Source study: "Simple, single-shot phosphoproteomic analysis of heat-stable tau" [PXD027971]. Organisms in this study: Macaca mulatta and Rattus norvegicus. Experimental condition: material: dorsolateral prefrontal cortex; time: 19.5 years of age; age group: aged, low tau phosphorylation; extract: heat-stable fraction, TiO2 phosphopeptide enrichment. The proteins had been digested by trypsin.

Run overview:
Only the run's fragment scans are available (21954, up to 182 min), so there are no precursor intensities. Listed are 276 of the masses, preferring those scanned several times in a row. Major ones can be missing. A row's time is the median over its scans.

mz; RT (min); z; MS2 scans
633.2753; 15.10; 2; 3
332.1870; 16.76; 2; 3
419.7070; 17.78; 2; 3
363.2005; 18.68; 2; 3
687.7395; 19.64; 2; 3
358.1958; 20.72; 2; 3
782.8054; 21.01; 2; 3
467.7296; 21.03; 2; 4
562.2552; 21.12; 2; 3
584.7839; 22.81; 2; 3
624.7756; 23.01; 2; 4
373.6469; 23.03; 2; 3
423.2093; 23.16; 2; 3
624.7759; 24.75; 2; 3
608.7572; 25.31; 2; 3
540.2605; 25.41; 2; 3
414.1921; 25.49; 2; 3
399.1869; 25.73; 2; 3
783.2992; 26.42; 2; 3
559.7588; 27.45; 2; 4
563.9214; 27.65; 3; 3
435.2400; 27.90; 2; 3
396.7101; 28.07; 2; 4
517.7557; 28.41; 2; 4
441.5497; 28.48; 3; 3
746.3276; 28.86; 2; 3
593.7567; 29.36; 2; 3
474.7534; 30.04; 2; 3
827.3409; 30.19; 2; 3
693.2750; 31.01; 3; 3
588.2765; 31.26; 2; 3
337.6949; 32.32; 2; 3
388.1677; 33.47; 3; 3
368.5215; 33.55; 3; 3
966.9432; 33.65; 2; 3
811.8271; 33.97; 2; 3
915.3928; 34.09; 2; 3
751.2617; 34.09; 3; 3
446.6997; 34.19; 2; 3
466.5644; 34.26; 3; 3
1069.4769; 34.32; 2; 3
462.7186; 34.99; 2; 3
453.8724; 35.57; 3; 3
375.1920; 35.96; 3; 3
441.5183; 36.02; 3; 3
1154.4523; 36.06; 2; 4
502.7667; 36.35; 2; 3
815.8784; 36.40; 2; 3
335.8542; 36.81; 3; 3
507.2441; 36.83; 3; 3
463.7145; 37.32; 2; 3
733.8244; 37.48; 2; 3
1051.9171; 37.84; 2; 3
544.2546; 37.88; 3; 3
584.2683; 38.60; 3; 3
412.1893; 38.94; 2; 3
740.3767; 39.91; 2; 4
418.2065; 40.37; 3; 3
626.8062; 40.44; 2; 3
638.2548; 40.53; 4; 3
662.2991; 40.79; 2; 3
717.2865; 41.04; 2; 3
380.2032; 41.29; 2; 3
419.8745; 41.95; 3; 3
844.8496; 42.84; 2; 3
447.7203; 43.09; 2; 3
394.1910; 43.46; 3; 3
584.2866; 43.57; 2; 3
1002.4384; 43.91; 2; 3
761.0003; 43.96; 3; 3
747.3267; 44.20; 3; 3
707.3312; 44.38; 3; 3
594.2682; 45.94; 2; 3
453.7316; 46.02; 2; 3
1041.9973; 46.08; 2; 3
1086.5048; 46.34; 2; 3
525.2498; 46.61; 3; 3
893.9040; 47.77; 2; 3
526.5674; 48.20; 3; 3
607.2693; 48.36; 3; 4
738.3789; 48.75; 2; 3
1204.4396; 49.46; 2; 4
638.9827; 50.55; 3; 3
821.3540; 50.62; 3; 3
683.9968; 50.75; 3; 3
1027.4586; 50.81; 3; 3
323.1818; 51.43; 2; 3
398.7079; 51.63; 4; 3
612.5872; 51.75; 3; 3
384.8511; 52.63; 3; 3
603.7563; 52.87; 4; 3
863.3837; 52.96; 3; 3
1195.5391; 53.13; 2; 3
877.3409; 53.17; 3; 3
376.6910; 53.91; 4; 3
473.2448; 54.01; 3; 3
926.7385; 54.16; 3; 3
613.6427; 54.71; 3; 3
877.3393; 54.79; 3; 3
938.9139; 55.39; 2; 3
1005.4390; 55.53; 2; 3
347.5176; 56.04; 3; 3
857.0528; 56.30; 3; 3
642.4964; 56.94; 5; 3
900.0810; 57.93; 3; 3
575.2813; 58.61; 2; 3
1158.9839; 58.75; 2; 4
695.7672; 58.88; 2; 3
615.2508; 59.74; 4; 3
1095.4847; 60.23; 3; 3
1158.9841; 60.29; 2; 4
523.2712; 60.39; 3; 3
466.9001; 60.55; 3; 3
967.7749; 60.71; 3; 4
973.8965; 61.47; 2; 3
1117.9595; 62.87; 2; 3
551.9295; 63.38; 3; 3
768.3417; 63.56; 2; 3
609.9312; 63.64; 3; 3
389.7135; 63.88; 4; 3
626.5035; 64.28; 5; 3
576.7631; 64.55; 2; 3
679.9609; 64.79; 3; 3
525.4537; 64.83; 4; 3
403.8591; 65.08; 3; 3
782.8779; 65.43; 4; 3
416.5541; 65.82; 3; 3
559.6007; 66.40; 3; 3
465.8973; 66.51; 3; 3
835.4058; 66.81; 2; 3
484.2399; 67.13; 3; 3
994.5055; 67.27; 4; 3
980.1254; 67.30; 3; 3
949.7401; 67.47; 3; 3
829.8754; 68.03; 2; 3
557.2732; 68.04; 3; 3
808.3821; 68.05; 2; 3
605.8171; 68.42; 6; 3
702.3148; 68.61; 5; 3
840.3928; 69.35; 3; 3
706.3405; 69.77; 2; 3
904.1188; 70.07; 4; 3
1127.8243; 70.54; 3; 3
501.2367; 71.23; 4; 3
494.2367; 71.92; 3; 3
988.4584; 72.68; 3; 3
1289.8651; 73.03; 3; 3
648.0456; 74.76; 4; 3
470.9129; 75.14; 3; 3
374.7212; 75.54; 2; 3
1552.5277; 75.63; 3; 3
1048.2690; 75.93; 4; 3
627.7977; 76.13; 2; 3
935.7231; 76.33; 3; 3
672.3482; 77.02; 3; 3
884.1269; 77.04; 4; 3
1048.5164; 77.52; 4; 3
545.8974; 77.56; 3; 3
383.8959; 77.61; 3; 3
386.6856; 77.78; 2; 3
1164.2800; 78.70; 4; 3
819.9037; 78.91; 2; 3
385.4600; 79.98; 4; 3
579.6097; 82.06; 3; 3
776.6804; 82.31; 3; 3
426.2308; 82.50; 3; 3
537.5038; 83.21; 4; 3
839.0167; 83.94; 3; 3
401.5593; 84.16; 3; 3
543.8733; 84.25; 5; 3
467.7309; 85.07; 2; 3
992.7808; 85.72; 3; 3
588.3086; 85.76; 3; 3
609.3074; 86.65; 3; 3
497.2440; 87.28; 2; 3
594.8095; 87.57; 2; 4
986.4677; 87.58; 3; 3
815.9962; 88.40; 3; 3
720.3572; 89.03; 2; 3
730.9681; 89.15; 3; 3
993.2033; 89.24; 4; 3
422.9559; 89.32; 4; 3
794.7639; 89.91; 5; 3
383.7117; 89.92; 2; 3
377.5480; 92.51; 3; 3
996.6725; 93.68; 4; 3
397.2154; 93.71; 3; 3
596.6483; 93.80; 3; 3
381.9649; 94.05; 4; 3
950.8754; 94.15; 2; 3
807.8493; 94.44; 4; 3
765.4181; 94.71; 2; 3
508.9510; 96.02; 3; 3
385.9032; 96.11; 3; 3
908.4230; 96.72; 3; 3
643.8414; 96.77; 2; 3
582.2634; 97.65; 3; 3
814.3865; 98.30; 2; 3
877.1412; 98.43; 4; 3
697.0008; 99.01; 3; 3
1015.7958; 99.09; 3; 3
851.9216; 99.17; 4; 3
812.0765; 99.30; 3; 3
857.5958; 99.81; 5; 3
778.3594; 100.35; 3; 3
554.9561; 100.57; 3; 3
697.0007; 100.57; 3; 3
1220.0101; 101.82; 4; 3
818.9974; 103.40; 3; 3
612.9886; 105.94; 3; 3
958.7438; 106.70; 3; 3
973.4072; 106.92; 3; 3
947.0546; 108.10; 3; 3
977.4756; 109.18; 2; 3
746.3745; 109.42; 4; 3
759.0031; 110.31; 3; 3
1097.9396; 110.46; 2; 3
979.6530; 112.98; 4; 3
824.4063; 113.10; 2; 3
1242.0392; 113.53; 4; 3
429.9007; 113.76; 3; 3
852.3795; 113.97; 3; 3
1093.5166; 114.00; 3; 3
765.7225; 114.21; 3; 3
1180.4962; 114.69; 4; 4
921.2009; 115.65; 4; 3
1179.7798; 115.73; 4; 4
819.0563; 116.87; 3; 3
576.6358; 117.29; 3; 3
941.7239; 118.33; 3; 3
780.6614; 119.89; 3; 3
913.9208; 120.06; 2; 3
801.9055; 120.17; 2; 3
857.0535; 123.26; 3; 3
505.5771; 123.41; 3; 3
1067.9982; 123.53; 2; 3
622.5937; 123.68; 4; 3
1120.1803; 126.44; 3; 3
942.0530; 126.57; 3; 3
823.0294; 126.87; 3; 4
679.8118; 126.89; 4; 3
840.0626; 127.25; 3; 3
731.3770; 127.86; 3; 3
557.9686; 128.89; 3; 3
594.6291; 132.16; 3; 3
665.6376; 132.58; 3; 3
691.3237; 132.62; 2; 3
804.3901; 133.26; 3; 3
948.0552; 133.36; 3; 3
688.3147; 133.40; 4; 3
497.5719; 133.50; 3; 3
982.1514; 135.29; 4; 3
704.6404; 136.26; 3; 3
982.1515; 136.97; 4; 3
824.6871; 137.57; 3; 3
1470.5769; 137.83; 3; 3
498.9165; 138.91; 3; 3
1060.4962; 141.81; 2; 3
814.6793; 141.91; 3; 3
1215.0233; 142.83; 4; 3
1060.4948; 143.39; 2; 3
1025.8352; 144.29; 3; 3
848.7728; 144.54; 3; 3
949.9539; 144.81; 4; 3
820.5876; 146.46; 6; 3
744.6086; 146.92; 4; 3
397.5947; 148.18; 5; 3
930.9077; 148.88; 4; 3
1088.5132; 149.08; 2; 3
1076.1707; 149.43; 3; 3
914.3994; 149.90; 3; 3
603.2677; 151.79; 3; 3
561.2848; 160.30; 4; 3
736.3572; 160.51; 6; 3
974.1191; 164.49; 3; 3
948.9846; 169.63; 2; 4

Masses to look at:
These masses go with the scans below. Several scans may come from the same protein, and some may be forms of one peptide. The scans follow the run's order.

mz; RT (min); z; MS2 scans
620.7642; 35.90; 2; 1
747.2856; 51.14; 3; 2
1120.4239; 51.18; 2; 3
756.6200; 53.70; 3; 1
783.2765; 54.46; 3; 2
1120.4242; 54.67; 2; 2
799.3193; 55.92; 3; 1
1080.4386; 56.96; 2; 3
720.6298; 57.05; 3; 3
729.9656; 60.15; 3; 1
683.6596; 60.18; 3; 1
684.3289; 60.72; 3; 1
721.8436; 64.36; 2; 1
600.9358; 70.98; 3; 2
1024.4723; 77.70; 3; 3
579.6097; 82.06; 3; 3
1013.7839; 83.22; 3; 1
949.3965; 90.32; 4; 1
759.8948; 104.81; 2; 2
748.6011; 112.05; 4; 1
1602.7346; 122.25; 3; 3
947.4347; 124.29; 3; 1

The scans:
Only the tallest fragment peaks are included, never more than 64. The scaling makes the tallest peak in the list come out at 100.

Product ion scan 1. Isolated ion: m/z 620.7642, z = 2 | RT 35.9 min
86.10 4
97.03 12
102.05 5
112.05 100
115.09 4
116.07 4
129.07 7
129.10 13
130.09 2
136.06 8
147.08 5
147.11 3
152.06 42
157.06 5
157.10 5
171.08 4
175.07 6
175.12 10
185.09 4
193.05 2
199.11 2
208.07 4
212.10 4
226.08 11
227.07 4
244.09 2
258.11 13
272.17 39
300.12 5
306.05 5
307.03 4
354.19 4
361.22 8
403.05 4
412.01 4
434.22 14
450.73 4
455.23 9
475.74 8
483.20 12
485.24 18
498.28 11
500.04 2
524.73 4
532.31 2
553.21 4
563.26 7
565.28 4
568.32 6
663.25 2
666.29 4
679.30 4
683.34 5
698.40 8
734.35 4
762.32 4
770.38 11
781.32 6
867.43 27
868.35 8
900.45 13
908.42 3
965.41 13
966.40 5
Call: SSTPSDINS[Phospho]PR (near certain)
Source protein: Kazrin (KAZN, F6UZD0)
What each peak is:
y2: 272.17
y8-H3PO4: 867.43
y8-H3PO4^2+: 434.22
y8: 965.41
b3-H2O: 258.11
y8^2+: 483.20
y7-H3PO4: 770.38
y1: 175.12
y4-H3PO4: 455.23
y7: 868.35
b2: 175.07
y5-H3PO4: 568.32
y6: 781.32
y6-H3PO4: 683.34
int. PSD: 300.12
b2-H2O: 157.06
a2: 147.08
y4: 553.21
y5: 666.29
immonium L/I: 86.10
y9-H2O^2+: 524.73

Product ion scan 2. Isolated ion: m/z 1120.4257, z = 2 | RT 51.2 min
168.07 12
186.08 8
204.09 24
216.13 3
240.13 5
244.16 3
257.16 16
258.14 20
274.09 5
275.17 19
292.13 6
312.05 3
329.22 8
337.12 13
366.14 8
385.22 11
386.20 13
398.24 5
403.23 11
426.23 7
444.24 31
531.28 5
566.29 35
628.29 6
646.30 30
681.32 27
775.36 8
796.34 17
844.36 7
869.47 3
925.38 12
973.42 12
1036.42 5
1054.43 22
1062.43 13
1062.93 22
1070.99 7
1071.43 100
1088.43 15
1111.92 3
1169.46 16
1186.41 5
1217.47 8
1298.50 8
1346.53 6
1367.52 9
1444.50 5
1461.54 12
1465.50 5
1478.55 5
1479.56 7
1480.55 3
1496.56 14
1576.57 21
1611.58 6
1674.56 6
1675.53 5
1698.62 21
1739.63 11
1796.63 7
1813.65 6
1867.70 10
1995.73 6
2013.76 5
Call: KSLDSDES[Phospho]EDEEDDYQQK (near certain)
Source protein: PDGFA associated protein 1 (PDAP1, F7BKG0)
What each peak is:
p-H3PO4^2+: 1071.43
y4: 566.29
b4: 444.24
b6: 646.30
y5: 681.32
y8: 1054.43
b14-H3PO4: 1576.57
y14-H3PO4: 1698.62
y2-NH3: 258.14
y2: 275.17
y6: 796.34
y2-H2O: 257.16
y9: 1169.46
b10-H3PO4: 1088.43
y12-H3PO4: 1496.56
y3-NH3: 386.20
y7: 925.38
b13-H3PO4: 1461.54
b9-H3PO4: 973.42
y3: 403.23
b15-H3PO4: 1739.63
y3-H2O: 385.22
b16-H3PO4: 1867.70
y11-H3PO4: 1367.52
b3: 329.22
y10: 1298.50
b11-H3PO4: 1217.47
b8-H3PO4: 844.36
b4-H2O: 426.23
int. YQ: 292.13
y15-H3PO4: 1813.65
y13-H3PO4: 1611.58
b6-H2O: 628.29
b12-H3PO4: 1346.53
b14: 1674.56
b10: 1186.41
y8-H2O: 1036.42
y17-H3PO4: 2013.76
y11: 1465.50
b5: 531.28
b12: 1444.50
p-NH3^2+: 1111.92
b2: 216.13

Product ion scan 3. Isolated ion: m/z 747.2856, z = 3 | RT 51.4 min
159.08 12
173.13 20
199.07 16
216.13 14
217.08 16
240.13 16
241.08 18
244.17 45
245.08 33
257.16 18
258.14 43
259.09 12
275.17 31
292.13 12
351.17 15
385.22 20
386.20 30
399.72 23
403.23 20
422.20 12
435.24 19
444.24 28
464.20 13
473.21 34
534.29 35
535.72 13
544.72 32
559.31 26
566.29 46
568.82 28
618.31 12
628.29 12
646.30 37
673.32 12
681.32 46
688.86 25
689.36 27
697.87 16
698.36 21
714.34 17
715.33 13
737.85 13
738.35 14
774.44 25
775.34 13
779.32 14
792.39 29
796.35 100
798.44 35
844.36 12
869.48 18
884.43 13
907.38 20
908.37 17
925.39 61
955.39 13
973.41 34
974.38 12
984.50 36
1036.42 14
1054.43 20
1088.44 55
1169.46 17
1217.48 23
The same neutral mass as scan 2, in a different charge state and at about the same time. Shared peaks include that scan's y2, y3, y4, y5, y6, y7, y8 and y9.
Call: KSLDSDES[Phospho]EDEEDDYQQK (near certain)
Source protein: PDGFA associated protein 1 (PDAP1, F7BKG0)
What each peak is:
y6: 796.35
y7: 925.39
b10-H3PO4: 1088.44
y4: 566.29
y5: 681.32
y2-NH3: 258.14
b6: 646.30
b9-H3PO4: 973.41
int. DE: 245.08
b10-H3PO4^2+: 544.72
y2: 275.17
y3-NH3: 386.20
b4: 444.24
b11-H3PO4: 1217.48
y3: 403.23
y3-H2O: 385.22
y7-H2O: 907.38
y8: 1054.43
y2-H2O: 257.16
int. EE-H2O: 241.08
y7-NH3: 908.37
y9: 1169.46
int. DE-CO: 217.08
b2: 216.13
y6-NH3: 779.32
y8-H2O: 1036.42
b7: 775.34
b8-H3PO4: 844.36
int. EE: 259.09
b6-H2O: 628.29
a6: 618.31
int. YQ: 292.13

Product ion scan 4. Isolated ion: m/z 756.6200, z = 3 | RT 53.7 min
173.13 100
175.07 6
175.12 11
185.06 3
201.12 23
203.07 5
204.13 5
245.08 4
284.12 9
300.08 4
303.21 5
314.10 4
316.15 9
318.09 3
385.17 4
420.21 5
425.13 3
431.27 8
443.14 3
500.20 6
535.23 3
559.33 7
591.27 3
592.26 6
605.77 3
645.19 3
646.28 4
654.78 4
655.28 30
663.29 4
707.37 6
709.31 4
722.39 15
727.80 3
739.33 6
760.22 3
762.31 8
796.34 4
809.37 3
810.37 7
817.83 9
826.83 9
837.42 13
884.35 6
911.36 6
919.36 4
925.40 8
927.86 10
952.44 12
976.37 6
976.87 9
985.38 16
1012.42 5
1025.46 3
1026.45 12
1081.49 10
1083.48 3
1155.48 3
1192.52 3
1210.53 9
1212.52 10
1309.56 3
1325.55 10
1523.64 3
Call: SLDSDES[Phospho]EDEEDDYQQKR (near certain)
Source protein: PDGFA associated protein 1 (PDAP1, F7BKG0)
What each peak is:
a2: 173.13
b2: 201.12
y16-H3PO4^2+: 985.38
y5: 722.39
y6: 837.42
y7: 952.44
y1: 175.12
y8: 1081.49
y10: 1325.55
y15-H3PO4^2+: 927.86
y13-H3PO4^2+: 826.83
b3: 316.15
y9: 1210.53
y3: 431.27
y12-H3PO4^2+: 762.31
y4: 559.33
y14-H3PO4^2+: 884.35
b5-H2O: 500.20
int. DS-CO: 175.07
y2: 303.21
int. DS: 203.07
int. DE: 245.08
y10^2+: 663.29
int. DSD-H2O: 300.08
b4-H2O: 385.17
y9-H2O: 1192.52
int. DSD: 318.09
y11^2+: 727.80
int. DS-H2O: 185.06
y9^2+: 605.77

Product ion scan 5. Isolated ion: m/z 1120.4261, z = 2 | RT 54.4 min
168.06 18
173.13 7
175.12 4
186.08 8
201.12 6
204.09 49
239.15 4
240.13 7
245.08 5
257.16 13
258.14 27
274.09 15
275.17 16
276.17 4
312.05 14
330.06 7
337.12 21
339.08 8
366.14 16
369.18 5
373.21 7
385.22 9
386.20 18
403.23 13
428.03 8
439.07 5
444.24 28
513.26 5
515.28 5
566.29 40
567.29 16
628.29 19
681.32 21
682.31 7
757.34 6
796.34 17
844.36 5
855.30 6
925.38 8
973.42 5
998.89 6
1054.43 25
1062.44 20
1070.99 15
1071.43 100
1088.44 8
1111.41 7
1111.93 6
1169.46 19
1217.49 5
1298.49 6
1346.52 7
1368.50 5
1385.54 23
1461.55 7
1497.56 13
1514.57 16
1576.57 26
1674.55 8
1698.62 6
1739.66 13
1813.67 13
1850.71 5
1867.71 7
Same precursor as scan 2, but 3 min later. A modification may sit on another residue here, which would move the fragments between the two sites. Recurring here: scan 2's y3, y4, y5, y6, y7, y8, y9 and y10.
Call: KSLDS[Phospho]DESEDEEDDYQQK (near certain)
Source protein: PDGFA associated protein 1 (PDAP1, F7BKG0)
What each peak is:
p-H3PO4^2+: 1071.43
y4: 566.29
b4: 444.24
y2-NH3: 258.14
b14-H3PO4: 1576.57
y8: 1054.43
y5: 681.32
b6-H3PO4: 628.29
y9: 1169.46
y3-NH3: 386.20
y6: 796.34
y12: 1514.57
y2: 275.17
y3: 403.23
y2-H2O: 257.16
y3-H2O: 385.22
b10-H3PO4: 1088.44
y7: 925.38
b14: 1674.55
b13-H3PO4: 1461.55
b12-H3PO4: 1346.52
p-H2O^2+: 1111.41
int. SL-CO: 173.13
y14-H3PO4: 1698.62
y10: 1298.49
b7: 855.30
int. SL: 201.12
b7-H3PO4: 757.34
int. DE: 245.08
y11-NH3: 1368.50
b5-H3PO4: 513.26
b8-H3PO4: 844.36

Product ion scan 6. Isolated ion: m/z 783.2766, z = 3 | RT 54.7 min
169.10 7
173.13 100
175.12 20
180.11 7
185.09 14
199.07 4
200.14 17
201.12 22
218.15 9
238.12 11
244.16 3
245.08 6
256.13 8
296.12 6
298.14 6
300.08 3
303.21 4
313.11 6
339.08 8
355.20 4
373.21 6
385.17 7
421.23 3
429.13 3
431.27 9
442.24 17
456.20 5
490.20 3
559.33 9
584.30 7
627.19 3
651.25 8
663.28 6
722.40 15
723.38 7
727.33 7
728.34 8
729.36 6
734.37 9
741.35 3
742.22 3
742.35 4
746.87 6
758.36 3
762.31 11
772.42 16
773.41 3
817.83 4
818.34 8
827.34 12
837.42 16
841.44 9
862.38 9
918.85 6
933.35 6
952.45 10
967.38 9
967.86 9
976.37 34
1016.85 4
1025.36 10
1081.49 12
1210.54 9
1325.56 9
Relative to scan 4, the neutral mass is about 79.97 Da heavier. Recurring here: scan 4's y4, y5, y6, y7, y8, y9, y10 and y10^2+.
Call: SLDS[Phospho]DES[Phospho]EDEEDDYQQKR (near certain)
Source protein: PDGFA associated protein 1 (PDAP1, F7BKG0)
What each peak is:
a2: 173.13
b2: 201.12
y1: 175.12
y6: 837.42
y5: 722.40
y8: 1081.49
y12-H3PO4^2+: 762.31
y16-H3PO4^2+: 1025.36
y7: 952.45
y15-H3PO4^2+: 967.86
y3: 431.27
y9: 1210.54
y10: 1325.56
y4: 559.33
b4-H3PO4: 385.17
y10^2+: 663.28
int. DE: 245.08
b3-H2O: 298.14
y14^2+: 933.35
y15^2+: 1016.85
y2: 303.21

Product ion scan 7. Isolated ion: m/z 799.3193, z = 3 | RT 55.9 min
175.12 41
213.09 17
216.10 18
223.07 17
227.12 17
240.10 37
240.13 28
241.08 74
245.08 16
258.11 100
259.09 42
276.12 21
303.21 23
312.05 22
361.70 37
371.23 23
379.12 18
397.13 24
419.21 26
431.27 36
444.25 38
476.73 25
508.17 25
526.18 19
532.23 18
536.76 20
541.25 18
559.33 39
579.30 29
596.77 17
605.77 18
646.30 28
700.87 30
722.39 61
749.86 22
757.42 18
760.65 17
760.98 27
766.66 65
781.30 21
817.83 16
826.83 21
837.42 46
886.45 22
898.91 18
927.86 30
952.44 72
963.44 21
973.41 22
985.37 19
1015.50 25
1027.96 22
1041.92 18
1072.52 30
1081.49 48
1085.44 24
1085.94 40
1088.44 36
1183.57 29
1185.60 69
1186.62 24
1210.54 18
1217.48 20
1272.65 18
Against scan 6, this peptide measures about 48.13 Da heavier. The peaks in common include scan 6's y2, y3, y4, y5, y6, y7, y8 and y9.
Call: KSLDSDES[Phospho]EDEEDDYQQKR (near certain)
Source protein: PDGFA associated protein 1 (PDAP1, F7BKG0)
What each peak is:
int. EE-H2O: 241.08
y7: 952.44
p-H3PO4^3+: 766.66
y5: 722.39
y8: 1081.49
y6: 837.42
int. EE: 259.09
y1: 175.12
y18-H3PO4^2+ isotope: 1085.94
y4: 559.33
b4: 444.25
y5^2+: 361.70
y3: 431.27
b10-H3PO4: 1088.44
y15-H3PO4^2+: 927.86
b6: 646.30
y6^2+: 419.21
y7^2+: 476.73
y18-H3PO4^2+: 1085.44
y2: 303.21
b9-H3PO4: 973.41
y13-H3PO4^2+: 826.83
b11-H3PO4: 1217.48
y16-H3PO4^2+: 985.37
y9: 1210.54
y9^2+: 605.77
y8^2+: 541.25
y17-H3PO4^2+: 1041.92
y9-H2O^2+: 596.77
int. DE: 245.08

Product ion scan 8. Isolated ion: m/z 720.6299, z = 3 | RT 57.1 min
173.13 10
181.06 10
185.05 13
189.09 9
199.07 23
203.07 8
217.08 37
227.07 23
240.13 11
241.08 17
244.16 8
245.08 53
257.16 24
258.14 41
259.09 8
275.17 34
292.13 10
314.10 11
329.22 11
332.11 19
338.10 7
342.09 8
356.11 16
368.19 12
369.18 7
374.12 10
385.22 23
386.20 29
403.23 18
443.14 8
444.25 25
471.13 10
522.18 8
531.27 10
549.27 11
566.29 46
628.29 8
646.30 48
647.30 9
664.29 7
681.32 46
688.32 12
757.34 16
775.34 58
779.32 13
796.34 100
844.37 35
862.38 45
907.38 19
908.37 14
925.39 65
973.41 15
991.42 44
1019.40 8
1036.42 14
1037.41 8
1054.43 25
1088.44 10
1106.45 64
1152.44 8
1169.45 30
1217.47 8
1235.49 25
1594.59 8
Relative to scan 3, the neutral mass is about 79.97 Da lighter. Recurring here: scan 3's y2, y3, y4, y5, y6, y7, y8 and y9.
Call: KSLDSDESEDEEDDYQQK (near certain)
Source protein: PDGFA associated protein 1 (PDAP1, F7BKG0)
What each peak is:
y6: 796.34
y7: 925.39
b10: 1106.45
b7: 775.34
int. DE: 245.08
b6: 646.30
y4: 566.29
y5: 681.32
b8: 862.38
b9: 991.42
y2-NH3: 258.14
int. ES: 217.08
b8-H2O: 844.37
y2: 275.17
y9: 1169.45
y3-NH3: 386.20
y8: 1054.43
b4: 444.25
b11: 1235.49
y2-H2O: 257.16
int. DE-H2O: 227.07
y3-H2O: 385.22
int. ES-H2O: 199.07
y7-H2O: 907.38
int. SDE: 332.11
y3: 403.23
int. EE-H2O: 241.08
b7-H2O: 757.34
int. EDE-H2O: 356.11
b9-H2O: 973.41
y8-H2O: 1036.42
y7-NH3: 908.37
y6-NH3: 779.32
int. DS-H2O: 185.05
int. SDE-H2O: 314.10
b3: 329.22
y4-NH3: 549.27
int. YQ: 292.13
b10-H2O: 1088.44
int. EDE: 374.12
int. ES-CO: 189.09
y8-NH3: 1037.41
b14: 1594.59
b11-H2O: 1217.47
b6-H2O: 628.29
int. DS: 203.07
int. EE: 259.09
int. DDYQ: 522.18
y5-NH3: 664.29

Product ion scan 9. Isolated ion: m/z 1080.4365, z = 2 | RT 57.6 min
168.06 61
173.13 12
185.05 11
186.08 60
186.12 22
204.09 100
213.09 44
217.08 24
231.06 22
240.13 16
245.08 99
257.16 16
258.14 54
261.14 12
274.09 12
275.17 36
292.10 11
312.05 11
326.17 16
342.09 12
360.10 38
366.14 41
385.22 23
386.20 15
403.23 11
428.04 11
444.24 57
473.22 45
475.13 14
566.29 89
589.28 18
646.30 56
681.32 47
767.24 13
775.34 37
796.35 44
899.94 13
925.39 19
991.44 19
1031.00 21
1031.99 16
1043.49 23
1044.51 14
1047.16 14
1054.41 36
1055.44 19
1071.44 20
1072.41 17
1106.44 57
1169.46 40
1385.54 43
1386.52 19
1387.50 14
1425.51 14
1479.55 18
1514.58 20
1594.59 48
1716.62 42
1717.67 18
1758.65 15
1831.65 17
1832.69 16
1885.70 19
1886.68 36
The same neutral mass as scan 8, at another charge and at about the same time. Recurring here: scan 8's y2, y3, y4, y5, y6, y7, y8 and y9.
Call: KSLDSDESEDEEDDYQQK (near certain)
Source protein: PDGFA associated protein 1 (PDAP1, F7BKG0)
What each peak is:
int. DE: 245.08
y4: 566.29
b4: 444.24
b10: 1106.44
b6: 646.30
y2-NH3: 258.14
b14: 1594.59
y5: 681.32
y6: 796.35
y11: 1385.54
y14: 1716.62
y9: 1169.46
int. EDD: 360.10
b7: 775.34
y8: 1054.41
y2: 275.17
int. ES: 217.08
y3-H2O: 385.22
int. DD: 231.06
y12: 1514.58
p-H2O^2+: 1071.44
b16: 1885.70
y7: 925.39
b9: 991.44
b13: 1479.55
y15: 1831.65
y2-H2O: 257.16
y3-NH3: 386.20
int. EDD-H2O: 342.09
y3: 403.23

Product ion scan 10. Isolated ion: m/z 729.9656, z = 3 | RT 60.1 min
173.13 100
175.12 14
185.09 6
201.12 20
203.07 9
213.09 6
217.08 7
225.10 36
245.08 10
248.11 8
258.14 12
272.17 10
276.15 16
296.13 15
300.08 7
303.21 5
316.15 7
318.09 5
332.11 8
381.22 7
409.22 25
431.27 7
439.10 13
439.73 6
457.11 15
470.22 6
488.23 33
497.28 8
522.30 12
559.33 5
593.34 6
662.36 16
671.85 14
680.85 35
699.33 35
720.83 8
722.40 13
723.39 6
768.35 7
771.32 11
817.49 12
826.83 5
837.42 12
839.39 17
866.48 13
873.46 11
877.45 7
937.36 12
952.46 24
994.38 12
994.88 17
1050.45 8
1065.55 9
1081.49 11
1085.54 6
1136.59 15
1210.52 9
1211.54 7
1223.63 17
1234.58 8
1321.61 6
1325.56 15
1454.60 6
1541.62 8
Relative to scan 4, this peptide measures about 79.96 Da lighter. Recurring here: that scan's y2, y3, y4, y5, y6, y8, y9 and y10.
Call: SLDSDESEDEEDDYQQKR (near certain)
Source protein: PDGFA associated protein 1 (PDAP1, F7BKG0)
What each peak is:
a2: 173.13
b2: 201.12
y16^2+ isotope: 994.88
y10: 1325.56
y1: 175.12
y5: 722.40
y16^2+: 994.38
y6: 837.42
y8: 1081.49
y12^2+: 771.32
y9: 1210.52
y12: 1541.62
int. SDE: 332.11
b3: 316.15
y3: 431.27
int. DSD-H2O: 300.08
y11: 1454.60
y2: 303.21
y4: 559.33
y13-H2O^2+: 826.83
int. DSD: 318.09

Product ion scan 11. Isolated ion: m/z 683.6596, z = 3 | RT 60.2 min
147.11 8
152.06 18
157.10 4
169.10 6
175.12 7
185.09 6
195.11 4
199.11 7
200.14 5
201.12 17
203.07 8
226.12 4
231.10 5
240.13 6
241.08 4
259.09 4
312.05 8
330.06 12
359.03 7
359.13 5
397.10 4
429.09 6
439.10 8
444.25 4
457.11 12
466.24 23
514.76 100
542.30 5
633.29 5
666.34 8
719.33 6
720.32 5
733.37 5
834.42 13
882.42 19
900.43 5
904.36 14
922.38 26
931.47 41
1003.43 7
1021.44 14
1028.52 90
Call: SDSDKSSSQVPPTLQETDK (very likely)
Source protein: Lysine-rich CEACAM1 co-isolated protein (EGK_19149, G7MZT8)
What each peak is:
y9^2+: 514.76
y9: 1028.52
y8: 931.47
b9: 922.38
y8^2+: 466.24
b10: 1021.44
b9-H2O: 904.36
y7: 834.42
b2: 203.07
y1: 147.11
int. PPTLQE: 666.34
b10-H2O: 1003.43
int. PT: 199.11
y6: 733.37
int. ET: 231.10
int. PP: 195.11

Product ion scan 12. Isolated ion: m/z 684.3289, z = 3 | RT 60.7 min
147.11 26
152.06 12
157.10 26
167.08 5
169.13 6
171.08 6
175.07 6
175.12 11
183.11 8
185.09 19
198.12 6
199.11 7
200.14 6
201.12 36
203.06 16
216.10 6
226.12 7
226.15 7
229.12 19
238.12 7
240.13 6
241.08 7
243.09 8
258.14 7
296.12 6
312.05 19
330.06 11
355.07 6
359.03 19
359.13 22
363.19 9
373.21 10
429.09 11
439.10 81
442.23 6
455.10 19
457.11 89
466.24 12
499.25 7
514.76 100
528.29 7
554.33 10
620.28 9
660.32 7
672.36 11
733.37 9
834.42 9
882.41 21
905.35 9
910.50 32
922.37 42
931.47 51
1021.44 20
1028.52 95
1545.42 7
Call: SDSDKSSSQVPPTLQETDK selected as M+2 (near certain)
Source protein: Lysine-rich CEACAM1 co-isolated protein (EGK_19149, G7MZT8)
What each peak is:
y9^2+: 514.76
y9: 1028.52
y8: 931.47
b9: 922.37
y1: 147.11
b10: 1021.44
b2: 203.06
y8^2+: 466.24
y6: 733.37
b9-NH3: 905.35
y5: 620.28
y7: 834.42
y3: 363.19
a2: 175.07

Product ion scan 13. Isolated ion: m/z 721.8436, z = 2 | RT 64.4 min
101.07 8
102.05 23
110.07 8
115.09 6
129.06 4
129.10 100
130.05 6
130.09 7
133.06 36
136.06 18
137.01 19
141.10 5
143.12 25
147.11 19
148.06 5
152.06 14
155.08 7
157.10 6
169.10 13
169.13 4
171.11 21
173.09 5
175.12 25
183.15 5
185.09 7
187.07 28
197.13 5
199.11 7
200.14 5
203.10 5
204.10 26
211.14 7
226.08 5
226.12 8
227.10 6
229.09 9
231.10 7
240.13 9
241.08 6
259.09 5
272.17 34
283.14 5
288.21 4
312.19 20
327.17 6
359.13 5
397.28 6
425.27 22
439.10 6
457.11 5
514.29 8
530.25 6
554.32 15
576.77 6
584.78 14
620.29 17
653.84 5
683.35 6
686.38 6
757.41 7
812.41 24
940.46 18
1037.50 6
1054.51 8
Call: TPIIEEEQNNAAN (near certain)
Source protein: Oxidation resistance protein 1 (EGK_19198, A0A8J8Y6V7)
What each peak is:
y1: 133.06
y2-NH3: 187.07
y2: 204.10
b7: 812.41
immonium E: 102.05
b4: 425.27
a2: 171.11
b3: 312.19
b8: 940.46
b5: 554.32
immonium Q: 101.07
b9: 1054.51
b2: 199.11
b6: 683.35
a4: 397.28

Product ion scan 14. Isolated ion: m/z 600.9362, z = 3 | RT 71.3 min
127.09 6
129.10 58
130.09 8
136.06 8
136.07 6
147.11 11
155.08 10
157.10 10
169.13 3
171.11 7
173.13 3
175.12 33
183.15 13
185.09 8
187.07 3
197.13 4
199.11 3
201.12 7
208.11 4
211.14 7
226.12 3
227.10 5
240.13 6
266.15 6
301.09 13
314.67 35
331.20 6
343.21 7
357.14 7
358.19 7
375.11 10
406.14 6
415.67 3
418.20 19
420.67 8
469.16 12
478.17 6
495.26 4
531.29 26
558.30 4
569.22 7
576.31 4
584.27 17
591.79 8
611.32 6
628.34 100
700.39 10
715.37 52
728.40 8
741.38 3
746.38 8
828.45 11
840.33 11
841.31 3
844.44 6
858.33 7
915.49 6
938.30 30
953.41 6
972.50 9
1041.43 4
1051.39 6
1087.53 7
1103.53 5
Call: QPS[Phospho]PSHDGSLSPLQDR (very likely)
Source protein: Protein phosphatase 1 regulatory subunit 14 (PPP1R14A, F6XFX8)
What each peak is:
y5: 628.34
y6: 715.37
y5^2+: 314.67
y1: 175.12
y4: 531.29
y3: 418.20
int. PL-CO: 183.15
y7: 828.45
b3-H2O: 375.11
int. PS-CO: 157.10
y9: 972.50
int. PS: 185.09
int. SL: 201.12
int. PL: 211.14
y10: 1087.53
y6^2+: 358.19
b7-H2O^2+: 406.14
y8: 915.49
y4^2+: 266.15
b9-H2O^2+: 478.17
y5-NH3: 611.32
b2-H2O: 208.11
int. SL-CO: 173.13
b2: 226.12

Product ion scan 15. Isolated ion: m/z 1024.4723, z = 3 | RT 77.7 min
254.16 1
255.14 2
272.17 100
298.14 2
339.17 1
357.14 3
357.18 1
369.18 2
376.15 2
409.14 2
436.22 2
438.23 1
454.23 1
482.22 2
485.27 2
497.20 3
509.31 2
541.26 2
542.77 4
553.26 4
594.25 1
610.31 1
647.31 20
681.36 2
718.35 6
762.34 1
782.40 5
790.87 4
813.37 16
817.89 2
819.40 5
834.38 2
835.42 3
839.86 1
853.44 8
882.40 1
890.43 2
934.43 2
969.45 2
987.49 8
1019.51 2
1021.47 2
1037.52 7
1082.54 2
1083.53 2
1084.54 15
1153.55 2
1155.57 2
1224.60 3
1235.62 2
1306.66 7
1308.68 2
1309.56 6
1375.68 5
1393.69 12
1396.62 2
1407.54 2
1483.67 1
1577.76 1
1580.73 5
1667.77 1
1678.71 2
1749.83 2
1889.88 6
Call: ATKPSPAEAPSPTASPSGDAS[Phospho]PPATAPYDPR (near certain)
Source protein: Zinc finger CCCH domain-containing protein 4 (ZC3H4, A0A5F7Z7K5)
What each peak is:
y2: 272.17
y5: 647.31
y10: 1084.54
b15: 1393.69
b9: 853.44
y9: 987.49
b14: 1306.66
b11: 1037.52
y6: 718.35
b21-H3PO4: 1889.88
b8: 782.40
y7: 819.40
y16-H3PO4: 1580.73
b15-H2O: 1375.68
y16-H3PO4^2+: 790.87
int. PSPAEA: 553.26
y10^2+: 542.77
y12-H3PO4: 1224.60
int. PSGD: 357.14
b9-H2O: 835.42
int. PSPAE: 482.22
b19: 1749.83
b11-H2O: 1019.51
b13: 1235.62
int. PAEA: 369.18
y2-NH3: 255.14
int. PSPTAS: 541.26
y8: 890.43
b18^2+: 817.89
int. PYD: 376.15
y11-H3PO4: 1153.55
y16: 1678.71
int. PAE: 298.14
y17-H3PO4^2+: 834.38
b5: 485.27
int. PSPTA: 454.23
int. PPATA: 438.23
y15-H3PO4: 1483.67
y2-H2O: 254.16
b17: 1577.76
y17-H3PO4: 1667.77
y16^2+: 839.86
int. SPTA: 357.18

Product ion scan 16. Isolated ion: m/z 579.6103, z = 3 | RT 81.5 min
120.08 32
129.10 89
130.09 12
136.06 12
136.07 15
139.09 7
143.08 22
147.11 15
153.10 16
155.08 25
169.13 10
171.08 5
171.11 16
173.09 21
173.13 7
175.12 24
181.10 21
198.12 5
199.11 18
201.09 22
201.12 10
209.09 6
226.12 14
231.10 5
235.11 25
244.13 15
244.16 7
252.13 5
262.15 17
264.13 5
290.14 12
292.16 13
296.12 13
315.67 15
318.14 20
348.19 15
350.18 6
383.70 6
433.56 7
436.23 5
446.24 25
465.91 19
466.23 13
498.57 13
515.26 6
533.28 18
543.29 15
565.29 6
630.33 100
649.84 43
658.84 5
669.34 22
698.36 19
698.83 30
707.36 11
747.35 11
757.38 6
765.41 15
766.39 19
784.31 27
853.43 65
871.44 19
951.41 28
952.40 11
Call: AATPPGYKPGS[Phospho]PPNFR (near certain)
Source protein: Atrophin 1 (ATN1, F7G4Z0)
What each peak is:
y5: 630.33
y8-H3PO4: 853.43
y12-H3PO4^2+: 649.84
immonium F: 120.08
y8: 951.41
int. PGYK: 446.24
y1: 175.12
b2: 143.08
int. PGY: 318.14
y13-H3PO4^2+: 698.36
y4: 533.28
y5^2+: 315.67
b3: 244.13
immonium Y: 136.07
int. PPGYK: 543.29
b3-H2O: 226.12
y13^3+: 498.57
y13^2+: 747.35
y6-H3PO4^2+: 350.18
y3: 436.23
int. PPG: 252.13

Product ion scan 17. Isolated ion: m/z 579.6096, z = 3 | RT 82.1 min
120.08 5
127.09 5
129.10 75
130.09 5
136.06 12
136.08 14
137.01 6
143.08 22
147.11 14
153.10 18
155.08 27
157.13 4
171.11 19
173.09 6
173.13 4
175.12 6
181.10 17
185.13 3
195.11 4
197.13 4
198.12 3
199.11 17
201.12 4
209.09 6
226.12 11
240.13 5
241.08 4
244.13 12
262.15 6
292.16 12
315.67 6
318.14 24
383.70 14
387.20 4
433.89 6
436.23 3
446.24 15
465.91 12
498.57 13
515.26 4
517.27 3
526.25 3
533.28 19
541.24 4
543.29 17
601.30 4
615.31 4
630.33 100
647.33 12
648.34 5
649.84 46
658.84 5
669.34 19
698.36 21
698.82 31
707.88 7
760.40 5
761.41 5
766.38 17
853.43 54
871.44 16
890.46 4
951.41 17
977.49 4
The same precursor as scan 16. Recurring here: that scan's b3, y1, y3, y4, y5, y5^2+, y8 and y13^3+.
Call: AATPPGYKPGS[Phospho]PPNFR (near certain)
Source protein: Atrophin 1 (ATN1, F7G4Z0)
What each peak is:
y5: 630.33
y8-H3PO4: 853.43
y12-H3PO4^2+: 649.84
y12^2+: 698.82
int. PG: 155.08
int. PGY: 318.14
b2: 143.08
y13-H3PO4^2+: 698.36
int. TP-CO: 171.11
y4: 533.28
int. TP-H2O: 181.10
int. PPGYK: 543.29
int. TP: 199.11
y8: 951.41
int. PGYK: 446.24
immonium Y: 136.08
y13^3+: 498.57
b3: 244.13
int. YK: 292.16
b3-H2O: 226.12
y5^2+: 315.67
y1: 175.12
int. AT: 173.09
immonium F: 120.08
int. PG-CO: 127.09
y11-H3PO4^2+: 601.30
int. PP: 195.11
y3: 436.23

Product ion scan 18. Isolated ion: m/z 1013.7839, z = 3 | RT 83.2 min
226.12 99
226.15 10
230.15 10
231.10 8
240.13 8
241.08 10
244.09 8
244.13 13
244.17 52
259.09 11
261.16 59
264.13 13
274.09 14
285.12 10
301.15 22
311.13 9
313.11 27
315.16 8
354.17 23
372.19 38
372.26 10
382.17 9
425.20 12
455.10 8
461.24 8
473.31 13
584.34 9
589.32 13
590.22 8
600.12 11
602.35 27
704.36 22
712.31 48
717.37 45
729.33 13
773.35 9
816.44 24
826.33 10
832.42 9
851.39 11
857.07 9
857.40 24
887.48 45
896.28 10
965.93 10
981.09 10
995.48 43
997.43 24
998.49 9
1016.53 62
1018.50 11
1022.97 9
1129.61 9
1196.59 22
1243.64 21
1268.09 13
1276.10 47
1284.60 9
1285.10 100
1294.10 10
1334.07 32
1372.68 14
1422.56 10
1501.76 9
Call: not identified

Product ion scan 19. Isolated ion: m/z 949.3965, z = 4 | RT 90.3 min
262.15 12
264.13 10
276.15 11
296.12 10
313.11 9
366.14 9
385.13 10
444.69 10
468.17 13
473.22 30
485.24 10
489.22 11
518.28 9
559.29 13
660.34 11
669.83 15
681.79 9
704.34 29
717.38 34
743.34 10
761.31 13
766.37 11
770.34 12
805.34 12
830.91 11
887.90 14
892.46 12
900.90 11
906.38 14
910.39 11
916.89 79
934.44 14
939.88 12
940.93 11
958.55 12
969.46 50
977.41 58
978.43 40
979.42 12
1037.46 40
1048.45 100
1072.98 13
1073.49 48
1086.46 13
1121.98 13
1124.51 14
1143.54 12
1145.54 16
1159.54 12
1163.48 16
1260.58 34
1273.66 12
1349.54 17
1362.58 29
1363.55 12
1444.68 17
Call: unidentified

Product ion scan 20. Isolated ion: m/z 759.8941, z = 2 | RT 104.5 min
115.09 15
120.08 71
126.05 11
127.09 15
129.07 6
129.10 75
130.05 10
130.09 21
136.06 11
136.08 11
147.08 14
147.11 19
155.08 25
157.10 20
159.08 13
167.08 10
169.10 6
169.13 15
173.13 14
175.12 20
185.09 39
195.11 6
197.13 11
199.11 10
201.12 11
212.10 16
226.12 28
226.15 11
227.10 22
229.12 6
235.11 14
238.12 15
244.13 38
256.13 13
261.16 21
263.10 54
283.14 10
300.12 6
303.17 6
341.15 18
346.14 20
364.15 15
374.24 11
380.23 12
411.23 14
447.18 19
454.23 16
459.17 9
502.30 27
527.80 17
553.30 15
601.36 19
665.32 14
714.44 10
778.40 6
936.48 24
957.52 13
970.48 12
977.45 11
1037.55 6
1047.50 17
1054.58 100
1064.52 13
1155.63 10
Call: FDTTPNELVQLNK (near certain)
Source protein: Oxidation resistance protein 1 (EGK_19198, A0A8J8Y6V7)
What each peak is:
y9: 1054.58
y1-H2O: 129.10
immonium F: 120.08
b2: 263.10
y2-NH3: 244.13
y4: 502.30
y2: 261.16
y1-NH3: 130.09
b3-H2O: 346.14
y1: 147.11
b4-H2O: 447.18
y5: 601.36
int. PNE: 341.15
y9^2+: 527.80
int. PNEL: 454.23
int. PN: 212.10
b3: 364.15
int. PNELV: 553.30
a2: 235.11
y8: 957.52
y3: 374.24
int. TP: 199.11
y6: 714.44
y10: 1155.63
y9-NH3: 1037.55

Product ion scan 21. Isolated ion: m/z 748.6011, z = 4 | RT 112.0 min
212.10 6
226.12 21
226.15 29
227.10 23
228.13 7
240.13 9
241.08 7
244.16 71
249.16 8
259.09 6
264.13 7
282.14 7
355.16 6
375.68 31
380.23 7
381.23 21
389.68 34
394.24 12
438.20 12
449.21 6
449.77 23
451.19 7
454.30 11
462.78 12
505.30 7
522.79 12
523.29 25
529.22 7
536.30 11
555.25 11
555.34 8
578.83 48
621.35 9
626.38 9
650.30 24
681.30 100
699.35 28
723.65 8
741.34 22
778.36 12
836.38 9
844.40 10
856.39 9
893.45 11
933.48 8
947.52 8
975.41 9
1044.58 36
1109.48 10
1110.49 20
Call: YREYS[Phospho]PPYAPSHQQYPPSHATPLPK (very likely)
Source protein: Zinc finger CCCH domain-containing protein 4 (ZC3H4, A0A5F7Z7K5)
What each peak is:
b5-H3PO4: 681.30
y2: 244.16
y10: 1044.58
b6-H3PO4^2+: 389.68
y2-H2O: 226.15
y10^2+: 522.79
b6-H3PO4: 778.36
b7-H3PO4^2+: 438.20
b9-H3PO4^2+: 555.25
y4: 454.30
b9-H3PO4: 1109.48
y6: 626.38
y9: 947.52
y5: 555.34
int. PPS: 282.14
int. PPS-H2O: 264.13
b3: 449.21

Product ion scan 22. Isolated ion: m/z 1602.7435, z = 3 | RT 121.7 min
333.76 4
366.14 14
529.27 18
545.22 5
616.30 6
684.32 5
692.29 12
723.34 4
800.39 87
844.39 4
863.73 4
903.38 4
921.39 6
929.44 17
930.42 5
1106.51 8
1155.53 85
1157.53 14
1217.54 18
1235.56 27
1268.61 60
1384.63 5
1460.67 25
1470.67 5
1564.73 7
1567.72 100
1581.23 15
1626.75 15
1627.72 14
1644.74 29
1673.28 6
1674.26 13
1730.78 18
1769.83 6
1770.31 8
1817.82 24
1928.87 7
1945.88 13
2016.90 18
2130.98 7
Call: no peptide assigned

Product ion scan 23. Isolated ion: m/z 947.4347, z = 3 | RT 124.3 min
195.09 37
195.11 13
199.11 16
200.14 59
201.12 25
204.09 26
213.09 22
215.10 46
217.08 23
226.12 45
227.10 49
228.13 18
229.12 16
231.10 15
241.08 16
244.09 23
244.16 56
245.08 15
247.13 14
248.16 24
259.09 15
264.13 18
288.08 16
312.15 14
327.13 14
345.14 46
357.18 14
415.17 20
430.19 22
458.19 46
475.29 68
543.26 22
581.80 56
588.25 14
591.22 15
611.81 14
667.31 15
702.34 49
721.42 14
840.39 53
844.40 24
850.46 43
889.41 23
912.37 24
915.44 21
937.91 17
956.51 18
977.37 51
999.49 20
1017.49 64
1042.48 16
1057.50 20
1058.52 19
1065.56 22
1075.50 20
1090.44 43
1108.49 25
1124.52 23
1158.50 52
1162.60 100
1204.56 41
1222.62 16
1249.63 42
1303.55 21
Call: unknown

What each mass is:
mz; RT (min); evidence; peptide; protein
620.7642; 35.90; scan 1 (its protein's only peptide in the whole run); SSTPSDINS[Phospho]PR; KAZN (rests on one peptide)
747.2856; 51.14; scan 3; KSLDSDES[Phospho]EDEEDDYQQK; PDAP1
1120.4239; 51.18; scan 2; KSLDSDES[Phospho]EDEEDDYQQK; PDAP1
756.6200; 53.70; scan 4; SLDSDES[Phospho]EDEEDDYQQKR; PDAP1
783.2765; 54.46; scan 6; SLDS[Phospho]DES[Phospho]EDEEDDYQQKR; PDAP1
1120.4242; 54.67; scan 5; KSLDS[Phospho]DESEDEEDDYQQK; PDAP1
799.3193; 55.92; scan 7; KSLDSDES[Phospho]EDEEDDYQQKR; PDAP1
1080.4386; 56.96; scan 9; KSLDSDESEDEEDDYQQK; PDAP1
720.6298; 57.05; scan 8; KSLDSDESEDEEDDYQQK; PDAP1
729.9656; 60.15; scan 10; SLDSDESEDEEDDYQQKR; PDAP1
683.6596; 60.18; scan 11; SDSDKSSSQVPPTLQETDK; Lysine-rich CEACAM1 co-isolated protein (G7MZT8)
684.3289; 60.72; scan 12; SDSDKSSSQVPPTLQETDK selected as M+2; Lysine-rich CEACAM1 co-isolated protein (G7MZT8)
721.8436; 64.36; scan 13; TPIIEEEQNNAAN; Oxidation resistance protein 1 (A0A8J8Y6V7)
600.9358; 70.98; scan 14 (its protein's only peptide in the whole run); QPS[Phospho]PSHDGSLSPLQDR; PPP1R14A (rests on one peptide)
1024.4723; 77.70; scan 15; ATKPSPAEAPSPTASPSGDAS[Phospho]PPATAPYDPR; ZC3H4
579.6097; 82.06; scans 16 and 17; AATPPGYKPGS[Phospho]PPNFR; ATN1
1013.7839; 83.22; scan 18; not assigned; -
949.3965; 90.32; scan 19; not assigned; -
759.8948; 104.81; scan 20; FDTTPNELVQLNK; Oxidation resistance protein 1 (A0A8J8Y6V7)
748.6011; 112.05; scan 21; YREYS[Phospho]PPYAPSHQQYPPSHATPLPK; ZC3H4
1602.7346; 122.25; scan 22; not assigned; -
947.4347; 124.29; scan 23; not assigned; -

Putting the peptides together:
- Scans 2, 3, 4, 5, 6, 7, 8, 9 and 10: 3 peptides of PDGFA associated protein 1 (PDAP1, F7BKG0). These scans cover residues 66-84 of its 191 residues.
- Scans 13 and 20: 2 peptides of Oxidation resistance protein 1 (EGK_19198, A0A8J8Y6V7). These scans cover residues 44-56 and 115-127 of its 846 residues.
- Scans 15 and 21: 2 peptides of Zinc finger CCCH domain-containing protein 4 (ZC3H4, A0A5F7Z7K5). These scans cover residues 246-270 and 1101-1131 of its 1310 residues.